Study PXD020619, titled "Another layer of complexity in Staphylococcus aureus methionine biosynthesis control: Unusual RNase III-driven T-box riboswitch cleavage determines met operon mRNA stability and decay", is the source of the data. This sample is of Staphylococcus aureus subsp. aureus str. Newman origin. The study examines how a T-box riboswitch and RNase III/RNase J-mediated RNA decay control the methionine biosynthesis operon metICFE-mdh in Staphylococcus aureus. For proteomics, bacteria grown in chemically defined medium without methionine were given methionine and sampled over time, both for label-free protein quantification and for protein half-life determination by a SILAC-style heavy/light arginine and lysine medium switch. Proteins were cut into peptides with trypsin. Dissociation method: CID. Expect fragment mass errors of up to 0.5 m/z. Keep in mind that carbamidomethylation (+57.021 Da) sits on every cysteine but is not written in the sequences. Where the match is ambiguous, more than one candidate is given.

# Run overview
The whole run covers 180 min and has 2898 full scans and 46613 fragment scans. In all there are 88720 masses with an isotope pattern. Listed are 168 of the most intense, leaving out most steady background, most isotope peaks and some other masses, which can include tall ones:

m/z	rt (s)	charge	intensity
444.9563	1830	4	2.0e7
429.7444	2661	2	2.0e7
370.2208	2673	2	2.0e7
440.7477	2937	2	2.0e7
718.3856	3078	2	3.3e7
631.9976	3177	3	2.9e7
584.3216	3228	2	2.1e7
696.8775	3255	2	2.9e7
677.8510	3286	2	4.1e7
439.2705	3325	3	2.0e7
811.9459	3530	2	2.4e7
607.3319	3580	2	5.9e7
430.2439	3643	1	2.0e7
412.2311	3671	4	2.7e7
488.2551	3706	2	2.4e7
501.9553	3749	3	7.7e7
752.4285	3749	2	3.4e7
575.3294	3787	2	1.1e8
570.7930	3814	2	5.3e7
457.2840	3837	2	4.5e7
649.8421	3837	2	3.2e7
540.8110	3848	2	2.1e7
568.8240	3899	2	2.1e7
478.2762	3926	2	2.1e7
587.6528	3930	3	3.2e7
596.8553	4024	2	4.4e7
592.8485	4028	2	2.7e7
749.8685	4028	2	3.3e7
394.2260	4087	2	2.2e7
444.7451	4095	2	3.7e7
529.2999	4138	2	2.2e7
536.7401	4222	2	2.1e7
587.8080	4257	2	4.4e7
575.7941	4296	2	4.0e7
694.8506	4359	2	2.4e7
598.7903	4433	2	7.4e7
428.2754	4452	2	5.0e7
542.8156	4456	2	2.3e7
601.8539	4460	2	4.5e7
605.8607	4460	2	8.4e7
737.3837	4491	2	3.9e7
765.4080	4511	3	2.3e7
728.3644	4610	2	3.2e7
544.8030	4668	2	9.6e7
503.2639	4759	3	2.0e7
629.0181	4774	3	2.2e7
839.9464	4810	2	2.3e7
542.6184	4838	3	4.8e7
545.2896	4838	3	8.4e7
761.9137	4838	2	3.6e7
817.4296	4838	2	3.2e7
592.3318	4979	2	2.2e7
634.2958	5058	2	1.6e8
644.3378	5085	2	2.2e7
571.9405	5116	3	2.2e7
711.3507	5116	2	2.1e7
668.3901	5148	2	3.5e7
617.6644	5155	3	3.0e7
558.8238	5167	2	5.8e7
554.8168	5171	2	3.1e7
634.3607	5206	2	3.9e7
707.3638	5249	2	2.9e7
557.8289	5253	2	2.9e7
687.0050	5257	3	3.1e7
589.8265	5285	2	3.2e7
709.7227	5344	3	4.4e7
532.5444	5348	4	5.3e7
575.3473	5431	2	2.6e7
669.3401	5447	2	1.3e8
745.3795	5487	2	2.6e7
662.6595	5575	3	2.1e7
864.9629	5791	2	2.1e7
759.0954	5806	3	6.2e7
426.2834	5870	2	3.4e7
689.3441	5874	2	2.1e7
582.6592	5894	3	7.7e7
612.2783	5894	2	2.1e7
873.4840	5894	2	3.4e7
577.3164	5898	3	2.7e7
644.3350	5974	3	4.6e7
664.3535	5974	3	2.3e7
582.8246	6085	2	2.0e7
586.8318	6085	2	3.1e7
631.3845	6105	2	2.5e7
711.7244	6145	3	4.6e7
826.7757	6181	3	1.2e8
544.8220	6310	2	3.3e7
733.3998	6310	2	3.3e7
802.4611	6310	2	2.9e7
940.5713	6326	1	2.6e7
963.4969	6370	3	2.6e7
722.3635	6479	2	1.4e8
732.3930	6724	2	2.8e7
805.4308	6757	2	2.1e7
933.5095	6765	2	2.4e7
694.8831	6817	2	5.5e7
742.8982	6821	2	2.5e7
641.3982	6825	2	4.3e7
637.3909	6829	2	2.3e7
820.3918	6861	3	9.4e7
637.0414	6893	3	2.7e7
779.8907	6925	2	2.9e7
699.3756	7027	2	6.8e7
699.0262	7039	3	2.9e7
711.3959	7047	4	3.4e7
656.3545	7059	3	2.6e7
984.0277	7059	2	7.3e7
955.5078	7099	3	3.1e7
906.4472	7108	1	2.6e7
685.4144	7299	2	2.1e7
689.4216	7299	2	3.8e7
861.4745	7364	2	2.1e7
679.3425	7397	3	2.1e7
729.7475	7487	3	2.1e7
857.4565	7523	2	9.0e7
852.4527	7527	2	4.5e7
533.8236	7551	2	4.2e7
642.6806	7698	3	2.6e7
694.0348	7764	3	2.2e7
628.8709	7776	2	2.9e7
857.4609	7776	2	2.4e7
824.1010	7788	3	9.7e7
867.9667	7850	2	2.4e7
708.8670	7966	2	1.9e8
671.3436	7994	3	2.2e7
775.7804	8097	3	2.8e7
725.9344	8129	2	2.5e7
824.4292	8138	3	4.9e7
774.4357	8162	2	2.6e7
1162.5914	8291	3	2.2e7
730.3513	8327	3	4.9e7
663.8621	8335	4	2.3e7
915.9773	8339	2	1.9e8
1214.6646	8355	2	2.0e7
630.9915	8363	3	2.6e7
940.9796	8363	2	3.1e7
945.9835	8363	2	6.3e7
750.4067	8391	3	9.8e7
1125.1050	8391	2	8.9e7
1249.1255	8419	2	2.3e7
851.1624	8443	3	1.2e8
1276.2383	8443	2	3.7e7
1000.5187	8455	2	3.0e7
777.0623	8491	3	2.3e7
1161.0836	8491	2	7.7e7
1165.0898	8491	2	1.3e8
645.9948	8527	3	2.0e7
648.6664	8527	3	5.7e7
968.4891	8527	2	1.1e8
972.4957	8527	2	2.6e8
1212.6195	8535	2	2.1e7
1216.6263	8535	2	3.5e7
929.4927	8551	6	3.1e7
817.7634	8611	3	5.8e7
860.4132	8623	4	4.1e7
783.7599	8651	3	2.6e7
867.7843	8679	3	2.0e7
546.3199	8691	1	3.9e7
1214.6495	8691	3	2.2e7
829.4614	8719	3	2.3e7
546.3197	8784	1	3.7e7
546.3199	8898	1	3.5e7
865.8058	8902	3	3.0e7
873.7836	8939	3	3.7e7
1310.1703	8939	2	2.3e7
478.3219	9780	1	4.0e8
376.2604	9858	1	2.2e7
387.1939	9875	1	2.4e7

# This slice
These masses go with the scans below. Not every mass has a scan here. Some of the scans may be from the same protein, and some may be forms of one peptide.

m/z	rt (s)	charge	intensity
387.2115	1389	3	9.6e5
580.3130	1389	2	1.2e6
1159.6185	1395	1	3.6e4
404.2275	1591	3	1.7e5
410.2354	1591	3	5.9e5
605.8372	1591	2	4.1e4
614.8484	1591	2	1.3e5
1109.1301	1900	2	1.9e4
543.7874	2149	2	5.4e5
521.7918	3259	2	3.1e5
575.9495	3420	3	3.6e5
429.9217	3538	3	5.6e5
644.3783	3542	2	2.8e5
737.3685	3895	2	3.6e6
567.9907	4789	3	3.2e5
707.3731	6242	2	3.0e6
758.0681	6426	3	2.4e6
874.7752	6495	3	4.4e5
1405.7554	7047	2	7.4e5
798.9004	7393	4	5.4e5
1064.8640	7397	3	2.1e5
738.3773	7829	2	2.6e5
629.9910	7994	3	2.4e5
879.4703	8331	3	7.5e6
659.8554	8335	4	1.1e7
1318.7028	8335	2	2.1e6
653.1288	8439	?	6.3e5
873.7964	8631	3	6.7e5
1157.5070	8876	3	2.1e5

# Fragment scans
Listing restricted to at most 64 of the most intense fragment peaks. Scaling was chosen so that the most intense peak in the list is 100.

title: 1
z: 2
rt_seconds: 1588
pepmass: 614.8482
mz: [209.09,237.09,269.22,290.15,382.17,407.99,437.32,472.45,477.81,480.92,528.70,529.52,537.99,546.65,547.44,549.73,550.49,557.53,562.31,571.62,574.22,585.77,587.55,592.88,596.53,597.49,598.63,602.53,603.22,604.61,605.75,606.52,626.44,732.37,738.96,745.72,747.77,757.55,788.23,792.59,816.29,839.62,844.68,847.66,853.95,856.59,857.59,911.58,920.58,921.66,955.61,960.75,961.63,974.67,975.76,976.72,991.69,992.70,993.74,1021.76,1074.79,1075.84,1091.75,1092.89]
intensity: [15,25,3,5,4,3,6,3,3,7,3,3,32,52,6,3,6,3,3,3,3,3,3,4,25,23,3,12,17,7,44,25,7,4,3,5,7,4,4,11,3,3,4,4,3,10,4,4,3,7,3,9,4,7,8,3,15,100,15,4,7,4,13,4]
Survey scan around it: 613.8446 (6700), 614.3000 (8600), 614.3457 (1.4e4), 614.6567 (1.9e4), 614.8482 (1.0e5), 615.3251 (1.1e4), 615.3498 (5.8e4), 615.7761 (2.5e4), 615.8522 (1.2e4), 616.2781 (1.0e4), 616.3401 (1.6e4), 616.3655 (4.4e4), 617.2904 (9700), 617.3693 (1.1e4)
Best hit: HVAER[Label:13C(6)15N(4)]PFLNK[Label:13C(6)15N(2)] [0.99]
Source protein: Pyruvate oxidase (poxB, A0A0H3KIX5)
Fragment annotation:
237.09 → b2
269.22 → y2
437.32 → b4
529.52 → y4
537.99 → b9^2
546.65 → y9^2
605.75 → precursor-H2O^2
626.44 → y5
792.59 → y6
847.66 → b7
921.66 → y7
960.75 → b8
961.63 → b8 13C
974.67 → y8-H2O
992.70 → y8
993.74 → y8 13C
1091.75 → y9
1092.89 → y9 13C

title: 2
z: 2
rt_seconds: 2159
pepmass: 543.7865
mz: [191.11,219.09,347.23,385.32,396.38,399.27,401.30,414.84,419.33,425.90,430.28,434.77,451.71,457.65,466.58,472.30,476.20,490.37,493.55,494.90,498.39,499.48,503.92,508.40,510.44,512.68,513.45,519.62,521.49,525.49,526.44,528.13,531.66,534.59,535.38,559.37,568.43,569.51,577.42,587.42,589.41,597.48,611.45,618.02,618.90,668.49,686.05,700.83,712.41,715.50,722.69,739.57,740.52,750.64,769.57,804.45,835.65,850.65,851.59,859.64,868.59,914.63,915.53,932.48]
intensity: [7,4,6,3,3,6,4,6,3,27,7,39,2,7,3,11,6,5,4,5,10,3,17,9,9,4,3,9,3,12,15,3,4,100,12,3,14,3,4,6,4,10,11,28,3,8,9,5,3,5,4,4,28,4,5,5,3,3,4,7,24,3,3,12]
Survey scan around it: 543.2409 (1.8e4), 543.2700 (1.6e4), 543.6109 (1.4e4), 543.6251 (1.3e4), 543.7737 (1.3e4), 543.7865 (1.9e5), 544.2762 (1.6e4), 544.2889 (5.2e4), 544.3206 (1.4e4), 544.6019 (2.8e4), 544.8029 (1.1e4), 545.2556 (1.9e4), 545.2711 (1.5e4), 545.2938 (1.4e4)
Best hit: AFQETNLQK[Label:13C(6)15N(2)] [0.99]
Source protein: Pyruvate oxidase (poxB, A0A0H3KIX5)
Fragment annotation:
347.23 → b3
396.38 → y3
425.90 → y7-H2O^2
434.77 → y7^2
508.40 → y8^2
510.44 → y4
534.59 → precursor-H2O^2
559.37 → b5-H2O
577.42 → b5
611.45 → y5
740.52 → y6
804.45 → b7
850.65 → y7-H2O
851.59 → y7-NH3
868.59 → y7
914.63 → b8-H2O
915.53 → b8-NH3
932.48 → b8

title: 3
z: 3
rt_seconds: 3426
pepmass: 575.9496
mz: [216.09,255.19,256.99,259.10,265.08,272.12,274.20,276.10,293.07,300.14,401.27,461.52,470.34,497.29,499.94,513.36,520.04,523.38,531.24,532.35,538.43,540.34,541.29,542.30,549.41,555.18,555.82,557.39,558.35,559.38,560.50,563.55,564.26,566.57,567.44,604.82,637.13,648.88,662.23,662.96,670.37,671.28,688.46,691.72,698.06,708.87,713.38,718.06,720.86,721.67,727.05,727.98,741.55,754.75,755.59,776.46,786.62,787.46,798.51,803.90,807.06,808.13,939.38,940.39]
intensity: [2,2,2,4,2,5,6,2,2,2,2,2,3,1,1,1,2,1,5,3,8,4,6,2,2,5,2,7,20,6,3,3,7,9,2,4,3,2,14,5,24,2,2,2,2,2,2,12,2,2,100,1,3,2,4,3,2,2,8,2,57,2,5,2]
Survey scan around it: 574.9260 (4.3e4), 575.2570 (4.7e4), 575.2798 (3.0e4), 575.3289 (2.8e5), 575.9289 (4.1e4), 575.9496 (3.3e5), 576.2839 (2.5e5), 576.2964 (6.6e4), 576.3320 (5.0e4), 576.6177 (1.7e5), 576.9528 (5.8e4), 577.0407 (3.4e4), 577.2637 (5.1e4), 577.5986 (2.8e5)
Best hit: LCEDVAVYNHQIEK[Label:13C(6)15N(2)] [0.99]
Source protein: Pyruvate oxidase (poxB, A0A0H3KIX5)
Fragment annotation:
274.20 → b2
470.34 → y7^2
604.82 → y10^2
662.23 → y5 or y11^2
670.37 → b6-H2O
671.28 → b6-H2O 13C
718.06 → y12-H2O^2
727.05 → y12^2
776.46 → y6
807.06 → y13^2
939.38 → y7
940.39 → y7 13C

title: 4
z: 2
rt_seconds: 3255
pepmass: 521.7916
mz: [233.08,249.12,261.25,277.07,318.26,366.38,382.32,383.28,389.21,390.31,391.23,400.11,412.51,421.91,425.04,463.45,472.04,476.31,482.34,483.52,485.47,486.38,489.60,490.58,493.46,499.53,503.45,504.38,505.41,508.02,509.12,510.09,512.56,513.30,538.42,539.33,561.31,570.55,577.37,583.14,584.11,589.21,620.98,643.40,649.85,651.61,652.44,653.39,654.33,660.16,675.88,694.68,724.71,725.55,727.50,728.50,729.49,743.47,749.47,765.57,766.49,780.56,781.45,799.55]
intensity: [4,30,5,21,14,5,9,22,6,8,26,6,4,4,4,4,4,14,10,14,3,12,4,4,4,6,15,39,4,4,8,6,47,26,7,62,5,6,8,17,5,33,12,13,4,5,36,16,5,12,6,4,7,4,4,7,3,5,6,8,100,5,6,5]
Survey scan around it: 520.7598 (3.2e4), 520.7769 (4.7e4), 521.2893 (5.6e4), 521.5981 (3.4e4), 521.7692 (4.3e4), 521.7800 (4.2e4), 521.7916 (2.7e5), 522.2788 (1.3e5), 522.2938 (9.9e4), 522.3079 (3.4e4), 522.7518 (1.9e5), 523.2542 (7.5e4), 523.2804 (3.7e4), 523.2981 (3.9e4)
Best hit: YLNLGVNNK[Label:13C(6)15N(2)] [0.50] or YLNIGVNNK[Label:13C(6)15N(2)] [0.50]
These differ only by I and L, which have the same mass.
Source protein: Pyruvate oxidase (poxB, A0A0H3KIX5)
Fragment annotation (best match):
249.12 → a2
277.07 → b2
383.28 → y3
391.23 → b3
476.31 → a4
482.34 → y4
486.38 → b4-H2O
504.38 → b4
505.41 → b4 13C
512.56 → precursor-H2O^2
539.33 → y5
561.31 → b5
643.40 → b6-NH3
652.44 → y6
653.39 → y6 13C
749.47 → y7-NH3
766.49 → y7

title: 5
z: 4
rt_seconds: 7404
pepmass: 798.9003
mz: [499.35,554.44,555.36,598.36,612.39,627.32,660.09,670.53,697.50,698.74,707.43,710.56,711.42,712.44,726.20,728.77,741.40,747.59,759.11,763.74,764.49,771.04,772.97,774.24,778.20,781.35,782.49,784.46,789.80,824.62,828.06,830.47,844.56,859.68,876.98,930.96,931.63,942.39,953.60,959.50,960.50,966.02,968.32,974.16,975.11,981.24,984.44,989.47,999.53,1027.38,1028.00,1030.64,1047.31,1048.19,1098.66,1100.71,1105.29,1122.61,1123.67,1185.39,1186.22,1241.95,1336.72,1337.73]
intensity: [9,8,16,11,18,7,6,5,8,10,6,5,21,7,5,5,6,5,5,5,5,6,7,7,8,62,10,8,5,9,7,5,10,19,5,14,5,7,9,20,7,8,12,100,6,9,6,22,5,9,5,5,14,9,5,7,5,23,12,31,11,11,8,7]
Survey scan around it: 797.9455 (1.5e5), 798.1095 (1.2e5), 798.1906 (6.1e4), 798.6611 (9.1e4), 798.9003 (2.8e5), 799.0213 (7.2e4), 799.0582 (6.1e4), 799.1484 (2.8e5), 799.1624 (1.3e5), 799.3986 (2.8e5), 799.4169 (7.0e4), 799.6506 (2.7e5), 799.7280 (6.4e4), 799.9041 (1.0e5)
Best hit: LCEDVAVYNHQIEK[Label:13C(6)15N(2)]GDNVFEIVNEAIR[Label:13C(6)15N(4)] [0.99]
Source protein: Pyruvate oxidase (poxB, A0A0H3KIX5)
Fragment annotation:
612.39 → y5
698.74 → b18^3
711.42 → y6
712.44 → y6 13C
824.62 → y7
859.68 → y22^3
930.96 → y24^3
953.60 → y8
974.16 → y25^3
1027.38 → y26^3
1047.31 → b18^2
1100.71 → y9
1185.39 → b20^2
1241.95 → b21^2

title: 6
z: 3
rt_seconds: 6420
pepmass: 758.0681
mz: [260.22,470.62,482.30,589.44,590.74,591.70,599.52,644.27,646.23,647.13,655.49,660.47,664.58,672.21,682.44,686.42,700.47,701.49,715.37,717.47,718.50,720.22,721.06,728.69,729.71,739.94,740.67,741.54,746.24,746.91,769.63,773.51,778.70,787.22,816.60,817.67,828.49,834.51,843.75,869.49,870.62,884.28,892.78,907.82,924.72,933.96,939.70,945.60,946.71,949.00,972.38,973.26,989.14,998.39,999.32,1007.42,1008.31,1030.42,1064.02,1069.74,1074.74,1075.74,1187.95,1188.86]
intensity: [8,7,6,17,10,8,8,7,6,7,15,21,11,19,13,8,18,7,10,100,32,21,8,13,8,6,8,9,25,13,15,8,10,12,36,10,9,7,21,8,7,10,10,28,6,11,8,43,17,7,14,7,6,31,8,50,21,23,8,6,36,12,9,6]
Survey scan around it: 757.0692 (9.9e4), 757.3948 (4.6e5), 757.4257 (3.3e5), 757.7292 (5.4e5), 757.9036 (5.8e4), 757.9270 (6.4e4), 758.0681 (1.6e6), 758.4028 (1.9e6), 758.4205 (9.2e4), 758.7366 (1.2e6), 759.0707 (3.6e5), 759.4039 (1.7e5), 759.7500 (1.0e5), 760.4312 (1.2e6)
Best hit: EEAEKLKEQLEEVGATVEIK [0.50] or EEAEKLKEQLEEVGATVELK [0.50]
These differ only by I and L, which have the same mass.
Source protein: Large ribosomal subunit protein bL12 (rplL, A6QEJ2)
Fragment annotation (best match):
260.22 → y2
589.44 → y5
655.49 → b11-H2O^2
660.47 → y6
664.58 → b11^2
682.44 → b6-H2O
700.47 → b6 or y7-NH3
715.37 → y19^3
717.47 → y7
718.50 → y7 13C
769.63 → b13-H2O^2
778.70 → b13^2
787.22 → y14^2
816.60 → y8
817.67 → y8 13C
828.49 → b7
843.75 → y15^2
907.82 → y16^2
945.60 → y9
946.71 → y9 13C
972.38 → y17^2
1007.42 → b18^2 or y18^2
1074.74 → y10
1075.74 → y10 13C

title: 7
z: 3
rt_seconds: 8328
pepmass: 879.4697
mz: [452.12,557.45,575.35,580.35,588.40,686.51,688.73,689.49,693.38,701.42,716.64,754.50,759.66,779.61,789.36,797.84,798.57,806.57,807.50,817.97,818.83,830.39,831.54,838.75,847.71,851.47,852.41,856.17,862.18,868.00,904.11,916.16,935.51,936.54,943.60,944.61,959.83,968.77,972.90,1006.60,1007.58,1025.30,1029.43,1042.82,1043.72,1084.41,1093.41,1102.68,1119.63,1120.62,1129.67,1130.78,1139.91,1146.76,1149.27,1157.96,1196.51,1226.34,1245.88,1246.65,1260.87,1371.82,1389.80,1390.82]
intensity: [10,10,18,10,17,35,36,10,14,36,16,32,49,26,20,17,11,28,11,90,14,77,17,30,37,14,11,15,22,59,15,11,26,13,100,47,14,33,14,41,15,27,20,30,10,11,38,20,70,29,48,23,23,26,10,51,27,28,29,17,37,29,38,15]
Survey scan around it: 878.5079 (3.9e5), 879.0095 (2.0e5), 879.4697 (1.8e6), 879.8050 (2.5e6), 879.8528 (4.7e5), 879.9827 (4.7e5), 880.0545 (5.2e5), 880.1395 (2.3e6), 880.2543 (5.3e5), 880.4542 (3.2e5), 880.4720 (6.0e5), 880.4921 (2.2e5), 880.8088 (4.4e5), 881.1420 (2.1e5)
Best hit: ANHEQIIEAIKEMSVLELNDLVK [0.99]
Source protein: Large ribosomal subunit protein bL12 (rplL, A6QEJ2)
Fragment annotation:
452.12 → b4
580.35 → b5
588.40 → y5
686.51 → y18^3 or y12-H2O^2
688.73 → b12^2
693.38 → b6
701.42 → y6
754.50 → b13^2
759.66 → y13^2
797.84 → b14^2 or b21^3
806.57 → b7
807.50 → b7 13C
817.97 → y21^3
830.39 → y7
831.54 → y7 13C
847.71 → b15^2
851.47 → y15^2
856.17 → y22^3
904.11 → b16^2
916.16 → y16^2
935.51 → b8
936.54 → b8 13C
943.60 → y8
944.61 → y8 13C
968.77 → b17^2
972.90 → y17^2
1006.60 → b9
1007.58 → b9 13C
1025.30 → b18^2
1029.43 → y18^2
1042.82 → y9
1043.72 → y9 13C
1093.41 → y19^2
1102.68 → b10-NH3
1119.63 → b10
1120.62 → b10 13C
1129.67 → y10
1130.78 → y10 13C
1139.91 → b20^2
1157.96 → y20^2
1196.51 → b21^2
1226.34 → y21^2
1245.88 → b22^2
1260.87 → y11
1389.80 → y12
1390.82 → y12 13C

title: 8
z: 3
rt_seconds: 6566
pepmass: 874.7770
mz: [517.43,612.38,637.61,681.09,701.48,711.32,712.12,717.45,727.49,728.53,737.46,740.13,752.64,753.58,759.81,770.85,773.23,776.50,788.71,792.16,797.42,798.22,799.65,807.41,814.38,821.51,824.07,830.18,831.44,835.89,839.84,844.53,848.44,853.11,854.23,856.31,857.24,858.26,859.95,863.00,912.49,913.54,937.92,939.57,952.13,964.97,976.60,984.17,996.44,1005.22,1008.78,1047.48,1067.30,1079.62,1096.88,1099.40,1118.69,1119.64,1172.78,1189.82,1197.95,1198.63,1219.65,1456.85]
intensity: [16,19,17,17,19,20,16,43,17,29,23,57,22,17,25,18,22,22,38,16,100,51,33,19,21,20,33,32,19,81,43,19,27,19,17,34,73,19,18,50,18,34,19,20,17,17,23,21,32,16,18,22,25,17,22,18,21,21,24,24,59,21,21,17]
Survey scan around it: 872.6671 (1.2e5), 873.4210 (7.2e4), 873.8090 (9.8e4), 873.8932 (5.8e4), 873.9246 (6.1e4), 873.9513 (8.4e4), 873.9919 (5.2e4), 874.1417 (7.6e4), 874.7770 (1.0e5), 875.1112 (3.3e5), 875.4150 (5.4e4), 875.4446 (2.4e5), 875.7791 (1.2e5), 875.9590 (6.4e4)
Best hit: AIEEEFGVTAAAPVAVAGAAGGADAAAEK[Label:13C(6)15N(2)] [0.99]
Source protein: Large ribosomal subunit protein bL12 (rplL, A6QEJ2)
Fragment annotation:
612.38 → y6
717.45 → y17^2
740.13 → y8
776.50 → b7
788.71 → y19^2
797.42 → y9
824.07 → y20^2
913.54 → b20^2
939.57 → y11
976.60 → b9
996.44 → y12
1047.48 → b10
1099.40 → b25^2
1118.69 → b11
1219.65 → y27^2 or y15-H2O
1456.85 → b15

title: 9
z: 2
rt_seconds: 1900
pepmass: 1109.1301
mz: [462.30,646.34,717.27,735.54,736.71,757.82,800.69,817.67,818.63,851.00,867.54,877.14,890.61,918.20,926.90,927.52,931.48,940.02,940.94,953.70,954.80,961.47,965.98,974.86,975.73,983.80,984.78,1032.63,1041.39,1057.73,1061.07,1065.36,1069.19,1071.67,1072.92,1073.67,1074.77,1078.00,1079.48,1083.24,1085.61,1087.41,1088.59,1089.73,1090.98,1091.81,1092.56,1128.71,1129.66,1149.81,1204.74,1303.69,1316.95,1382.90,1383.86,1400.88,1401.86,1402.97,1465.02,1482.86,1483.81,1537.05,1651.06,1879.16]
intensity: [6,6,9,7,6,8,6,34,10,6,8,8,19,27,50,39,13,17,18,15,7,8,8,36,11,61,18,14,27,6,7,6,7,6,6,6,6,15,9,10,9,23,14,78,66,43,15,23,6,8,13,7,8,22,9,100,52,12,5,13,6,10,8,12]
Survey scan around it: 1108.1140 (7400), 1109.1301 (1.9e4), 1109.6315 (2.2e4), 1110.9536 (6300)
Best hit: IK[Label:13C(6)15N(2)]DTTNK[Label:13C(6)15N(2)]PVDTSR[Label:13C(6)15N(4)]PTVVSPK[Label:13C(6)15N(2)] [0.99]
Source protein: Pyruvate oxidase (poxB, A0A0H3KIX5)
Fragment annotation:
735.54 → y7
800.69 → b7-NH3
817.67 → b7
818.63 → b7 13C
867.54 → y16-H2O^2
890.61 → b16^2
918.20 → y17-H2O^2
926.90 → y17^2
983.80 → b18^2
1071.67 → y10-H2O
1089.73 → y10
1128.71 → b10
1129.66 → b10 13C
1204.74 → y11
1303.69 → y12
1382.90 → y13-H2O
1400.88 → y13
1401.86 → y13 13C
1465.02 → b13-H2O
1482.86 → b13
1483.81 → b13 13C
1537.05 → y14
1651.06 → y15
1879.16 → b17

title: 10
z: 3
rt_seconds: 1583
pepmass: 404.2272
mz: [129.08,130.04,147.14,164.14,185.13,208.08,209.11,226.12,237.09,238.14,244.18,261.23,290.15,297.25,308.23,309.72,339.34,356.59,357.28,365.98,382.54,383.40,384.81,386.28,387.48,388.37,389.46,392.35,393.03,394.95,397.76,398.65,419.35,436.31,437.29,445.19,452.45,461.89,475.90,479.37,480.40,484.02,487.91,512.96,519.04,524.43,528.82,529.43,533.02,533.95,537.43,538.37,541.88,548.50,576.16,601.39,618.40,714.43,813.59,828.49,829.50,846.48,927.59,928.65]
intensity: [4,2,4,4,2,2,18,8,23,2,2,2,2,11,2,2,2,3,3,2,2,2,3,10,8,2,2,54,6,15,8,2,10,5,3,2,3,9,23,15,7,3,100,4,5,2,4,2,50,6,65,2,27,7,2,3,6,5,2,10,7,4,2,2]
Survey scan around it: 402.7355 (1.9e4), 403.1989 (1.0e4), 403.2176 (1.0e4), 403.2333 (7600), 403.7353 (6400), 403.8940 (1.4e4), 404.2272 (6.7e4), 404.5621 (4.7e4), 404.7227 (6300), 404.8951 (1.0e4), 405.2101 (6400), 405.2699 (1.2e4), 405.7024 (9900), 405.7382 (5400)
Best hit: HVAERPFLNK [0.99]
Source protein: Pyruvate oxidase (poxB, A0A0H3KIX5)
Fragment annotation:
129.08 → y1-H2O
147.14 → y1
209.11 → a2
237.09 → b2
244.18 → y2-NH3
290.15 → b3-H2O
297.25 → b5^2
309.72 → y5^2
357.28 → y3-NH3
419.35 → b7^2
452.45 → y7^2
475.90 → b8^2
487.91 → y8^2
533.02 → b9^2
537.43 → y9^2
618.40 → y5

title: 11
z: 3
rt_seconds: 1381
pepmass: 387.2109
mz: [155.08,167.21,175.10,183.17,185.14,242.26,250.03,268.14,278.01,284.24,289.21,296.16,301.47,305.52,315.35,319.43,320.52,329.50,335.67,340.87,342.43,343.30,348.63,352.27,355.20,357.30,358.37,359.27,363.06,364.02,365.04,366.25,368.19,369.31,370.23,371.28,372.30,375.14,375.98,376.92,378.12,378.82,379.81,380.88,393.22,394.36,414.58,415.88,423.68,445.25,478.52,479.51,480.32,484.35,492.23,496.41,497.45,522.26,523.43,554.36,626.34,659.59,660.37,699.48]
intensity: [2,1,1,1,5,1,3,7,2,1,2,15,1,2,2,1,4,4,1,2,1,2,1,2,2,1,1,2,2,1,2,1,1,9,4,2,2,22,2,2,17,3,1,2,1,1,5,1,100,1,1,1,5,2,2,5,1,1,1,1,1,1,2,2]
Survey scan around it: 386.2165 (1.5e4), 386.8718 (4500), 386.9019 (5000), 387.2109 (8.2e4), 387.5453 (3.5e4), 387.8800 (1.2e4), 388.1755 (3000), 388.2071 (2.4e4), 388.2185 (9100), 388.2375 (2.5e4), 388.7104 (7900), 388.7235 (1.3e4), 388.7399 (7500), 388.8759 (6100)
Best hit: EALPK[Label:13C(6)15N(2)]EEAEK[Label:13C(6)15N(2)] [0.99]
Source protein: Large ribosomal subunit protein bL12 (rplL, A6QEJ2)
Fragment annotation:
296.16 → b3-H2O
355.20 → y3
375.14 → y6^2
423.68 → y7^2
480.32 → y8^2

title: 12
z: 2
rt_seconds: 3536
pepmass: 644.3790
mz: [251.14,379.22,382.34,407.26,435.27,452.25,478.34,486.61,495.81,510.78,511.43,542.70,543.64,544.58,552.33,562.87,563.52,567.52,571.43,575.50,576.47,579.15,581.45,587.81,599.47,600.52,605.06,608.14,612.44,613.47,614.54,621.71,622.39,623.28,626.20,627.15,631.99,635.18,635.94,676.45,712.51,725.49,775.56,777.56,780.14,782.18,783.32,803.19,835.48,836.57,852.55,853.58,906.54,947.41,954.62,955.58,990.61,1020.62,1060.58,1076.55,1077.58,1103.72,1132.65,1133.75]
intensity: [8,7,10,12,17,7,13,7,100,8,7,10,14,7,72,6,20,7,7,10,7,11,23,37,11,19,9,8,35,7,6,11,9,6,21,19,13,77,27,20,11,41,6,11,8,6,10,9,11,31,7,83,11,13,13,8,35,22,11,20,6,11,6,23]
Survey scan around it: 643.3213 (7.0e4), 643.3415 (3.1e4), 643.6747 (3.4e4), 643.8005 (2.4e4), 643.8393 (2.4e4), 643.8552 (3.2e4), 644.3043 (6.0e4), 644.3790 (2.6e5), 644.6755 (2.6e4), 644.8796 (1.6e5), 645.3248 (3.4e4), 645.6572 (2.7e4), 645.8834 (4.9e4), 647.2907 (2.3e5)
Best hit: IALHQLTENIK[Label:13C(6)15N(2)] [0.99]
Source protein: Pyruvate oxidase (poxB, A0A0H3KIX5)
Fragment annotation:
382.34 → y3
407.26 → a4
435.27 → b4
495.81 → y8^2
511.43 → y4
552.33 → y9^2
563.52 → b5
567.52 → b10^2
587.81 → y10^2
612.44 → y5
613.47 → y5 13C
635.18 → precursor-H2O^2
676.45 → b6
725.49 → y6
777.56 → b7
836.57 → y7-NH3
853.58 → y7
906.54 → b8
990.61 → y8
1020.62 → b9
1103.72 → y9
1133.75 → b10

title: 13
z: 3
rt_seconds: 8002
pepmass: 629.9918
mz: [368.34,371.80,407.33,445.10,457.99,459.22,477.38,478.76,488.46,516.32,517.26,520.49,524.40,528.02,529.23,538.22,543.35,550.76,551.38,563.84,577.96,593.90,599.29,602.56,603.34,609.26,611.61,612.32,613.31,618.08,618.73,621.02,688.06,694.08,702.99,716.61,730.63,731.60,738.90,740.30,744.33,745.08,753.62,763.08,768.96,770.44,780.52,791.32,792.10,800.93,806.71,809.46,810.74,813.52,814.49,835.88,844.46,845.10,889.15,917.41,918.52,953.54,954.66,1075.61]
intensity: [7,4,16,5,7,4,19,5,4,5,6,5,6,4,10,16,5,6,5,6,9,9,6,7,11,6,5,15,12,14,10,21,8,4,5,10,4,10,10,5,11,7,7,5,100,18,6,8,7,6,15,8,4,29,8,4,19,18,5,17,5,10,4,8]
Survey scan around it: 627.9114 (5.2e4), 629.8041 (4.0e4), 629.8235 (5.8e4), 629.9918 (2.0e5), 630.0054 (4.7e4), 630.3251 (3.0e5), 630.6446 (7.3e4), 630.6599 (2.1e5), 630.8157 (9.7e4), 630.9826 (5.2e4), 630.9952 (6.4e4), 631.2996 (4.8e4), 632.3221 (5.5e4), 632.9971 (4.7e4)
Best hit: TRYDSFFGTPLDSLLR [0.99]
Source protein: Isochorismatase family protein (NWMN_1856, A0A0H3K9A7)
Fragment annotation:
407.33 → y7^2
457.99 → y8^2
477.38 → y9-H2O^2
488.46 → y4
529.23 → b9-H2O^2
538.22 → b9^2
577.96 → b10-H2O^2
603.34 → y5
716.61 → y6
744.33 → b13^2
770.44 → b6
800.93 → b14^2
813.52 → y7
814.49 → y7 13C
917.41 → b7
918.52 → b7 13C
953.54 → y9-H2O
954.66 → y9-H2O 13C
1075.61 → b9

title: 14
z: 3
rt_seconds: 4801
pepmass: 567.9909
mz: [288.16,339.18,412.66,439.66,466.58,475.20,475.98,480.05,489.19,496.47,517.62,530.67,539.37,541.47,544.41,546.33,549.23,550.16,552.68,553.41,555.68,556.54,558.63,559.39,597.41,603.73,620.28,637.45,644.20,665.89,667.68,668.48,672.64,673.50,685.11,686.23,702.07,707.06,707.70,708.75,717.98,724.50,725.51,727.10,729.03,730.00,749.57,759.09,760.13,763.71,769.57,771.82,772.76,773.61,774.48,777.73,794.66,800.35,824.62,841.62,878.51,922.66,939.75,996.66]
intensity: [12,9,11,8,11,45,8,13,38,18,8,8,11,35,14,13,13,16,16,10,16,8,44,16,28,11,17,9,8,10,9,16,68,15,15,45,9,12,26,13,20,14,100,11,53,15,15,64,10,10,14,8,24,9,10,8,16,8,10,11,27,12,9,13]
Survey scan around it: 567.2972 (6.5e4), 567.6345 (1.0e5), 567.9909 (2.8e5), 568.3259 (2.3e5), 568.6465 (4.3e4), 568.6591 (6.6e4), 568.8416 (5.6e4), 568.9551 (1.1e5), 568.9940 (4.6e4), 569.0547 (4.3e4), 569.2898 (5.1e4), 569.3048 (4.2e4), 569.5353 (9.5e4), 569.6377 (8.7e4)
Best hit: LK[Label:13C(6)15N(2)]EQLEEVGATVEIK[Label:13C(6)15N(2)] [0.50] or LK[Label:13C(6)15N(2)]EQLEEVGATVELK[Label:13C(6)15N(2)] [0.50]
These differ only by I and L, which have the same mass.
Source protein: Large ribosomal subunit protein bL12 (rplL, A6QEJ2)
Fragment annotation (best match):
489.19 → b8^2
496.47 → y4
530.67 → y14^3
553.41 → b10^2
597.41 → y5
668.48 → y6
717.98 → b13^2 or y13-H2O^2
725.51 → y7
727.10 → y13^2
749.57 → b6
774.48 → b14^2
824.62 → y8
878.51 → b7

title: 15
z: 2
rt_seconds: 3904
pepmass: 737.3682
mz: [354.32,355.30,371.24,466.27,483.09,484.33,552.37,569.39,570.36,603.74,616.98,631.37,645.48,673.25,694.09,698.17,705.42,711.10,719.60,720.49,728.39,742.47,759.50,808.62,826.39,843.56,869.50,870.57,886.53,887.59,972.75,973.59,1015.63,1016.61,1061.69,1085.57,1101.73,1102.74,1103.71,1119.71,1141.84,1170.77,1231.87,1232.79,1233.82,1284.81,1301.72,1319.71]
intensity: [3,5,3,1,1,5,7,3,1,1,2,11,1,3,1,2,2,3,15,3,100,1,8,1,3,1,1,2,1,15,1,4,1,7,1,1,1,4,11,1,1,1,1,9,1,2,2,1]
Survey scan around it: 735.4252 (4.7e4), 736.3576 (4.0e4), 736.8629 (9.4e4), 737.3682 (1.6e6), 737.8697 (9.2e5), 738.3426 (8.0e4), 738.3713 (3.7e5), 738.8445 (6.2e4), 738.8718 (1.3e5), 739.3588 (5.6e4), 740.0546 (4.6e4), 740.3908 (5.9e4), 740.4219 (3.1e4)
Best hit: QLESEQQFESLK[Label:13C(6)15N(2)] [0.99]
Source protein: Thioredoxin homolog (NWMN_1637, A0A0H3K931)
Fragment annotation:
354.32 → b3-NH3
355.30 → y3
371.24 → b3
484.33 → y4
552.37 → y9^2
569.39 → b5-H2O
616.98 → y10^2
631.37 → y5
728.39 → precursor-H2O^2
759.50 → y6
826.39 → b7-NH3
887.59 → y7
973.59 → b8-NH3
1016.61 → y8
1103.71 → y9
1232.79 → y10
1233.82 → y10 13C
1319.71 → b11

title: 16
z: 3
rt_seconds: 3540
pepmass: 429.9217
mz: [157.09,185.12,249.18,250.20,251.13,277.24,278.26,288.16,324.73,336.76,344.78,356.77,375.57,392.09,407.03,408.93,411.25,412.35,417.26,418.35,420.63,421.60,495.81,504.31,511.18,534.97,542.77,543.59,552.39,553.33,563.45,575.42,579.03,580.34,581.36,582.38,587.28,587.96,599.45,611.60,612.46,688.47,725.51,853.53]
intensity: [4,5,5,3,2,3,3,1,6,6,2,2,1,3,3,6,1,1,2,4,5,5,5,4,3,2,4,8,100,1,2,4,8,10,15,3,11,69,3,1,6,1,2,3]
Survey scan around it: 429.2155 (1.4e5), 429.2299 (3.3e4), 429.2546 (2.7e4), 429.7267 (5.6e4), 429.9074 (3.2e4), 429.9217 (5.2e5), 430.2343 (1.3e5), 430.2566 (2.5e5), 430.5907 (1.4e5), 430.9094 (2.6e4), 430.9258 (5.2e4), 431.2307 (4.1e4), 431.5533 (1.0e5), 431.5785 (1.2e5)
Same neutral mass as scan 12, in a different charge state and at about the same time. Recurring here: scan 12's y5, y6, y7, y8^2, y9^2 and y10^2.
Best hit: IALHQLTENIK[Label:13C(6)15N(2)] [0.99]
Source protein: Pyruvate oxidase (poxB, A0A0H3KIX5)
Fragment annotation:
157.09 → a2
185.12 → b2
495.81 → y8^2
552.39 → y9^2
587.96 → y10^2
612.46 → y5
725.51 → y6
853.53 → y7

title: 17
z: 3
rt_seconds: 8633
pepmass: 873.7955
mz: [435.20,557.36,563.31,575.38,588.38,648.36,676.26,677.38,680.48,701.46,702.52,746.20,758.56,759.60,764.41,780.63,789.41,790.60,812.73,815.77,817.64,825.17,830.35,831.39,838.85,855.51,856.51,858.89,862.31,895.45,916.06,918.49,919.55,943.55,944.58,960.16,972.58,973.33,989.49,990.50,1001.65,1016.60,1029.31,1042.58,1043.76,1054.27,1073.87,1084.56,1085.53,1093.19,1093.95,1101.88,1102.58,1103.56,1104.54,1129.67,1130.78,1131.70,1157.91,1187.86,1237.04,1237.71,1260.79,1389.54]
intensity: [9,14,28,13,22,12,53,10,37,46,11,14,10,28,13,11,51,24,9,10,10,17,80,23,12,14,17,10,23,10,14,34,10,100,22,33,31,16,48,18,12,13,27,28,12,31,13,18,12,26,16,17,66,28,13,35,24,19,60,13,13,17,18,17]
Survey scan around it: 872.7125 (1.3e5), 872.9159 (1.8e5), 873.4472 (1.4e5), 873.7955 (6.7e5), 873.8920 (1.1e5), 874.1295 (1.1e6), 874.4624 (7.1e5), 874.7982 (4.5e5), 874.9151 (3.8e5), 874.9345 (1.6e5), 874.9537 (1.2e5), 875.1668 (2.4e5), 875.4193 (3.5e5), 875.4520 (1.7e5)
Relative to scan 7, the neutral mass is about 17.02 Da lighter. Recurring here: that scan's y10, y11, y13^2, y16^2, y17^2, y18^2, y19^2 and y20^2. Shifted by that mass: that scan's b4 to 435.20, b5 to 563.31, b6 to 676.26, b8 to 918.49, b9 to 989.49.
Best hit: AN[Ammonia-loss]HEQIIEAIKEMSVLELNDLVK [0.70]
Source protein: Large ribosomal subunit protein bL12 (rplL, A6QEJ2), if the peptide is right
Fragment annotation:
435.20 → b4
563.31 → b5
588.38 → y5
648.36 → a6
676.26 → b6
677.38 → b6 13C
680.48 → b12^2
701.46 → y6
702.52 → y6 13C
746.20 → b13^2
759.60 → y13^2
780.63 → b14-H2O^2
789.41 → b7 or b14^2
830.35 → y7
831.39 → y7 13C
838.85 → b15^2
895.45 → b16^2
916.06 → y16^2
918.49 → b8
919.55 → b8 13C
943.55 → y8
944.58 → y8 13C
960.16 → b17^2
972.58 → y17^2
989.49 → b9
990.50 → b9 13C
1016.60 → b18^2
1029.31 → y18^2
1042.58 → y9
1043.76 → y9 13C
1073.87 → b19^2
1084.56 → b10-H2O
1093.19 → y19^2
1102.58 → b10
1103.56 → b10 13C
1129.67 → y10
1130.78 → y10 13C
1157.91 → y20^2
1187.86 → b21^2
1260.79 → y11

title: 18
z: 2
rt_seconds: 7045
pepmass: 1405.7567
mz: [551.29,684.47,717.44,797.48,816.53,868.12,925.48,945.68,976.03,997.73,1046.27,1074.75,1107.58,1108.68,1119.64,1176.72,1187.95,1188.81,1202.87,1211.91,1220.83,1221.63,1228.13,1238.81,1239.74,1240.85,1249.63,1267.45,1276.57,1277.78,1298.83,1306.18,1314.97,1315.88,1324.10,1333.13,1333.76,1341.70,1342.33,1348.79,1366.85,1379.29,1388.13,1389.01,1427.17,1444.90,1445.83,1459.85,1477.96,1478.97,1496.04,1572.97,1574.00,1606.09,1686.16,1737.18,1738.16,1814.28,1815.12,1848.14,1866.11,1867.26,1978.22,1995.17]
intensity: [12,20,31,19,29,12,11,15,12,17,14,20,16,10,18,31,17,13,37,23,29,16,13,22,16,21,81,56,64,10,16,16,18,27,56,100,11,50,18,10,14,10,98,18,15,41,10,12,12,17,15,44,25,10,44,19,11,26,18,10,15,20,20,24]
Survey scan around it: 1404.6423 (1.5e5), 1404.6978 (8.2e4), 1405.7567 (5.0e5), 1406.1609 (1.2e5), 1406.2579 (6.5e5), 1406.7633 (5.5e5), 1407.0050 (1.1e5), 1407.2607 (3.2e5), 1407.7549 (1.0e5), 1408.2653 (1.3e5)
Best hit: EALPKEEAEKLKEQLEEVGATVEIK [0.50] or EALPKEEAEKLKEQLEEVGATVELK [0.50]
These differ only by I and L, which have the same mass.
Source protein: Large ribosomal subunit protein bL12 (rplL, A6QEJ2)
Fragment annotation (best match):
717.44 → y7
797.48 → b7
816.53 → y8
945.68 → y9
997.73 → b9
1074.75 → y10
1211.91 → b22^2
1220.83 → b11-H2O
1238.81 → b11
1239.74 → b11 13C
1249.63 → y22^2
1276.57 → b23^2
1298.83 → y12-NH3
1315.88 → y12
1333.13 → b24^2
1341.70 → y24^2
1348.79 → b12-H2O
1366.85 → b12
1444.90 → y13
1445.83 → y13 13C
1477.96 → b13-H2O
1478.97 → b13-NH3
1496.04 → b13
1572.97 → y14
1574.00 → y14 13C
1686.16 → y15
1737.18 → b15
1738.16 → b15 13C
1814.28 → y16
1815.12 → y16 13C
1848.14 → b16-H2O
1866.11 → b16
1867.26 → b16 13C
1978.22 → b17-NH3
1995.17 → b17

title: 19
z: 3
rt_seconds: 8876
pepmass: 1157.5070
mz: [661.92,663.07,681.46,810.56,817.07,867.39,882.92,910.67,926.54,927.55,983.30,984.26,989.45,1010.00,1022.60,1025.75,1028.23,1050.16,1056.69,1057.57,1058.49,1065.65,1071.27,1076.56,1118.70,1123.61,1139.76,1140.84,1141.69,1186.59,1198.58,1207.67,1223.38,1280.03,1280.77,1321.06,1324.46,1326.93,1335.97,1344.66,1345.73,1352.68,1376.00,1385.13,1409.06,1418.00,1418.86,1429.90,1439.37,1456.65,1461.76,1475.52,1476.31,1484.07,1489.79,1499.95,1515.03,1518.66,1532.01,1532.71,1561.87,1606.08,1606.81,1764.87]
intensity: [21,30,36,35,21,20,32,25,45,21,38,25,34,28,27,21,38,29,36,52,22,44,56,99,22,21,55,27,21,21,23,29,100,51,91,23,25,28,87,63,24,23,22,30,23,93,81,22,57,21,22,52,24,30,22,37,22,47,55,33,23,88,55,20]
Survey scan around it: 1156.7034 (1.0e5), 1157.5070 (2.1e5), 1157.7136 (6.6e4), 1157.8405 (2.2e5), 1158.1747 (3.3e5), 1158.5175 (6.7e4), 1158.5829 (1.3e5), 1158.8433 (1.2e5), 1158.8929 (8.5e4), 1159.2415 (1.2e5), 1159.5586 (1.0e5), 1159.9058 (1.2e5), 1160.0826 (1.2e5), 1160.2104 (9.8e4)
Best hit: MEFNDFQNFFGELSNQAEK[Label:13C(6)15N(2)]EFGGDSDFFR[Label:13C(6)15N(4)] [0.99]
Source protein: Phage protein (CNH36_10545, A0A2W3G840)
Fragment annotation:
661.92 → y11^2
681.46 → y5
817.07 → y14-H2O^2
882.92 → y15^2
910.67 → b15^2 or y8
926.54 → y16^2
983.30 → y17^2
1057.57 → y9
1058.49 → y9 13C
1186.59 → y10
1198.58 → b20-H2O^2
1207.67 → b20^2
1223.38 → y21^2
1280.03 → y22^2
1418.00 → y24^2
1439.37 → b25^2
1475.52 → y25^2
1532.01 → y26^2
1606.08 → y27^2
1764.87 → y15

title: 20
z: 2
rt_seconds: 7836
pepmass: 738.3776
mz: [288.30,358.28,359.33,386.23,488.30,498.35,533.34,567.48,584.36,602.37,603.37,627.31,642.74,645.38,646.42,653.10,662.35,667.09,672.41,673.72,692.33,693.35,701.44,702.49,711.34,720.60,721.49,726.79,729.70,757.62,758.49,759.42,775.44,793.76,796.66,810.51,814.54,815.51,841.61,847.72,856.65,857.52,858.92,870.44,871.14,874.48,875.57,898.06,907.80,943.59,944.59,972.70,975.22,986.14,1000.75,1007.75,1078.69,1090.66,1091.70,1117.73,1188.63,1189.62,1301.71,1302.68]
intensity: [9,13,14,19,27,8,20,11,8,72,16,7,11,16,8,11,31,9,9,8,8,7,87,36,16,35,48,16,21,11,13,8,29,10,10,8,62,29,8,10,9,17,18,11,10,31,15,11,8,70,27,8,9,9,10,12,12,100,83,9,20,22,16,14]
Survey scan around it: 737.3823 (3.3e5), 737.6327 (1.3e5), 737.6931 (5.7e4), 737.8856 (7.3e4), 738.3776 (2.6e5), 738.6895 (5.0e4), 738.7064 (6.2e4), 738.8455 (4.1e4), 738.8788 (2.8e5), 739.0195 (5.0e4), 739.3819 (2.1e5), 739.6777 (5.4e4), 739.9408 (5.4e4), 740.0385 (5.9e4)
Best hit: GDNVFEIVNEAIR [0.99]
Source protein: Pyruvate oxidase (poxB, A0A0H3KIX5)
Fragment annotation:
288.30 → y2
358.28 → a4
359.33 → y3
386.23 → b4
488.30 → y4
533.34 → b5
584.36 → y5-H2O
602.37 → y5
603.37 → y5 13C
645.38 → b6-NH3
646.42 → b6-NH3 13C
662.35 → b6
701.44 → y6
702.49 → y6 13C
729.70 → precursor-H2O^2
758.49 → b7-NH3
759.42 → b7-NH3 13C
775.44 → b7
814.54 → y7
815.51 → y7 13C
857.52 → b8-NH3
874.48 → b8
875.57 → b8 13C
943.59 → y8
944.59 → y8 13C
1090.66 → y9
1091.70 → y9 13C
1188.63 → b11
1189.62 → y10
1301.71 → b12
1302.68 → b12 13C

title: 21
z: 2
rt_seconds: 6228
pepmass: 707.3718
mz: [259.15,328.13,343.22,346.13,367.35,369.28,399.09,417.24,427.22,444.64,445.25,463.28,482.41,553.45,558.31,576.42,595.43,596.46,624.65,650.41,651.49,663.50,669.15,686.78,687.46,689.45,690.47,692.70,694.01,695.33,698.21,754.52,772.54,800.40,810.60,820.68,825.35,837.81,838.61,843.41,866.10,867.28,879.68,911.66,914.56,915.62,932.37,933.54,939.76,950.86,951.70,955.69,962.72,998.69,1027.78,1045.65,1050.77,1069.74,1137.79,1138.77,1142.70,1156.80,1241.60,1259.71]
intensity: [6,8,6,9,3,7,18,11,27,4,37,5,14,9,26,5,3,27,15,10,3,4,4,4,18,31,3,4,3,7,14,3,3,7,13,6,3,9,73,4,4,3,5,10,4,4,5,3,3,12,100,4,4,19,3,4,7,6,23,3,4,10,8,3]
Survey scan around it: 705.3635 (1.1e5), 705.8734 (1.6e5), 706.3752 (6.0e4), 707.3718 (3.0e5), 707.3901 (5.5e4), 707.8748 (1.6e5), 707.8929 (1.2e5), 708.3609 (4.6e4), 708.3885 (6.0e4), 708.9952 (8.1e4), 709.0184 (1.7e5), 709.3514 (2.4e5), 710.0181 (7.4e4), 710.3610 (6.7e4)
Best hit: EM[Oxidation]SVLELNDLVK[Label:13C(6)15N(2)] [0.99]
Source protein: Large ribosomal subunit protein bL12 (rplL, A6QEJ2)
Fragment annotation:
259.15 → b2-H2O
346.13 → b3-H2O
367.35 → y3
445.25 → b4-H2O
463.28 → b4
482.41 → y4
558.31 → b5-H2O
576.42 → b5
596.46 → y5
687.46 → b6-H2O
800.40 → b7-H2O
838.61 → y7
914.56 → b8-H2O
951.70 → y8
1050.77 → y9
1137.79 → y10
1138.77 → y10 13C
1142.70 → b10-H2O
1259.71 → b11

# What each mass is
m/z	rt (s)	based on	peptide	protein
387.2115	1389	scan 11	EALPK[Label:13C(6)15N(2)]EEAEK[Label:13C(6)15N(2)]	rplL
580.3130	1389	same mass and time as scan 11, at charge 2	EALPK[Label:13C(6)15N(2)]EEAEK[Label:13C(6)15N(2)]	rplL
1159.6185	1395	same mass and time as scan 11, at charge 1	EALPK[Label:13C(6)15N(2)]EEAEK[Label:13C(6)15N(2)]	rplL
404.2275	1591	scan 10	HVAERPFLNK	poxB
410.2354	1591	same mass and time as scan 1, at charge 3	HVAER[Label:13C(6)15N(4)]PFLNK[Label:13C(6)15N(2)]	poxB
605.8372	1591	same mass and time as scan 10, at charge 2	HVAERPFLNK	poxB
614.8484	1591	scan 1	HVAER[Label:13C(6)15N(4)]PFLNK[Label:13C(6)15N(2)]	poxB
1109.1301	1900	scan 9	IK[Label:13C(6)15N(2)]DTTNK[Label:13C(6)15N(2)]PVDTSR[Label:13C(6)15N(4)]PTVVSPK[Label:13C(6)15N(2)]	poxB
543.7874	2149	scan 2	AFQETNLQK[Label:13C(6)15N(2)]	poxB
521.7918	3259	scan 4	YLNLGVNNK[Label:13C(6)15N(2)] (I or L uncertain)	poxB
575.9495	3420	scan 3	LCEDVAVYNHQIEK[Label:13C(6)15N(2)]	poxB
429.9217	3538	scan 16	IALHQLTENIK[Label:13C(6)15N(2)]	poxB
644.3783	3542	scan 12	IALHQLTENIK[Label:13C(6)15N(2)]	poxB
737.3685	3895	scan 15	QLESEQQFESLK[Label:13C(6)15N(2)]	Thioredoxin homolog (A0A0H3K931)
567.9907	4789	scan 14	LK[Label:13C(6)15N(2)]EQLEEVGATVEIK[Label:13C(6)15N(2)] (I or L uncertain)	rplL
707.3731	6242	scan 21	EM[Oxidation]SVLELNDLVK[Label:13C(6)15N(2)]	rplL
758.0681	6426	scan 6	EEAEKLKEQLEEVGATVEIK (I or L uncertain)	rplL
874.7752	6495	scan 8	AIEEEFGVTAAAPVAVAGAAGGADAAAEK[Label:13C(6)15N(2)]	rplL
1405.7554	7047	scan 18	EALPKEEAEKLKEQLEEVGATVEIK (I or L uncertain)	rplL
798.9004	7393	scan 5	LCEDVAVYNHQIEK[Label:13C(6)15N(2)]GDNVFEIVNEAIR[Label:13C(6)15N(4)]	poxB
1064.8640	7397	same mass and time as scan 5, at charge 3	LCEDVAVYNHQIEK[Label:13C(6)15N(2)]GDNVFEIVNEAIR[Label:13C(6)15N(4)]	poxB
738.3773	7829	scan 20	GDNVFEIVNEAIR	poxB
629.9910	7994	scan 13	TRYDSFFGTPLDSLLR	Isochorismatase family protein (A0A0H3K9A7)
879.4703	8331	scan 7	ANHEQIIEAIKEMSVLELNDLVK	rplL
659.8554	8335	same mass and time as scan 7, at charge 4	ANHEQIIEAIKEMSVLELNDLVK	rplL
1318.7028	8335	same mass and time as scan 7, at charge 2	ANHEQIIEAIKEMSVLELNDLVK	rplL
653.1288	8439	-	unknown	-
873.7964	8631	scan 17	AN[Ammonia-loss]HEQIIEAIKEMSVLELNDLVK (uncertain)	rplL, if the peptide is right
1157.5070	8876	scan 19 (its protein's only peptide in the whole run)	MEFNDFQNFFGELSNQAEK[Label:13C(6)15N(2)]EFGGDSDFFR[Label:13C(6)15N(4)]	Phage protein (A0A2W3G840) (rests on one peptide)

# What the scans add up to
- Scans 1, 2, 3, 4, 5, 9, 10, 12, 16 and 20: 8 peptides of Pyruvate oxidase (poxB, A0A0H3KIX5). These scans cover residues 113-148, 170-189, 317-337 and 393-401 of its 579 residues.
- Scans 6, 7, 8, 11, 14, 18 and 21: 7 peptides of Large ribosomal subunit protein bL12 (rplL, A6QEJ2). These scans cover residues 2-53 and 98-122 of its 122 residues. Scan 17 may belong here too.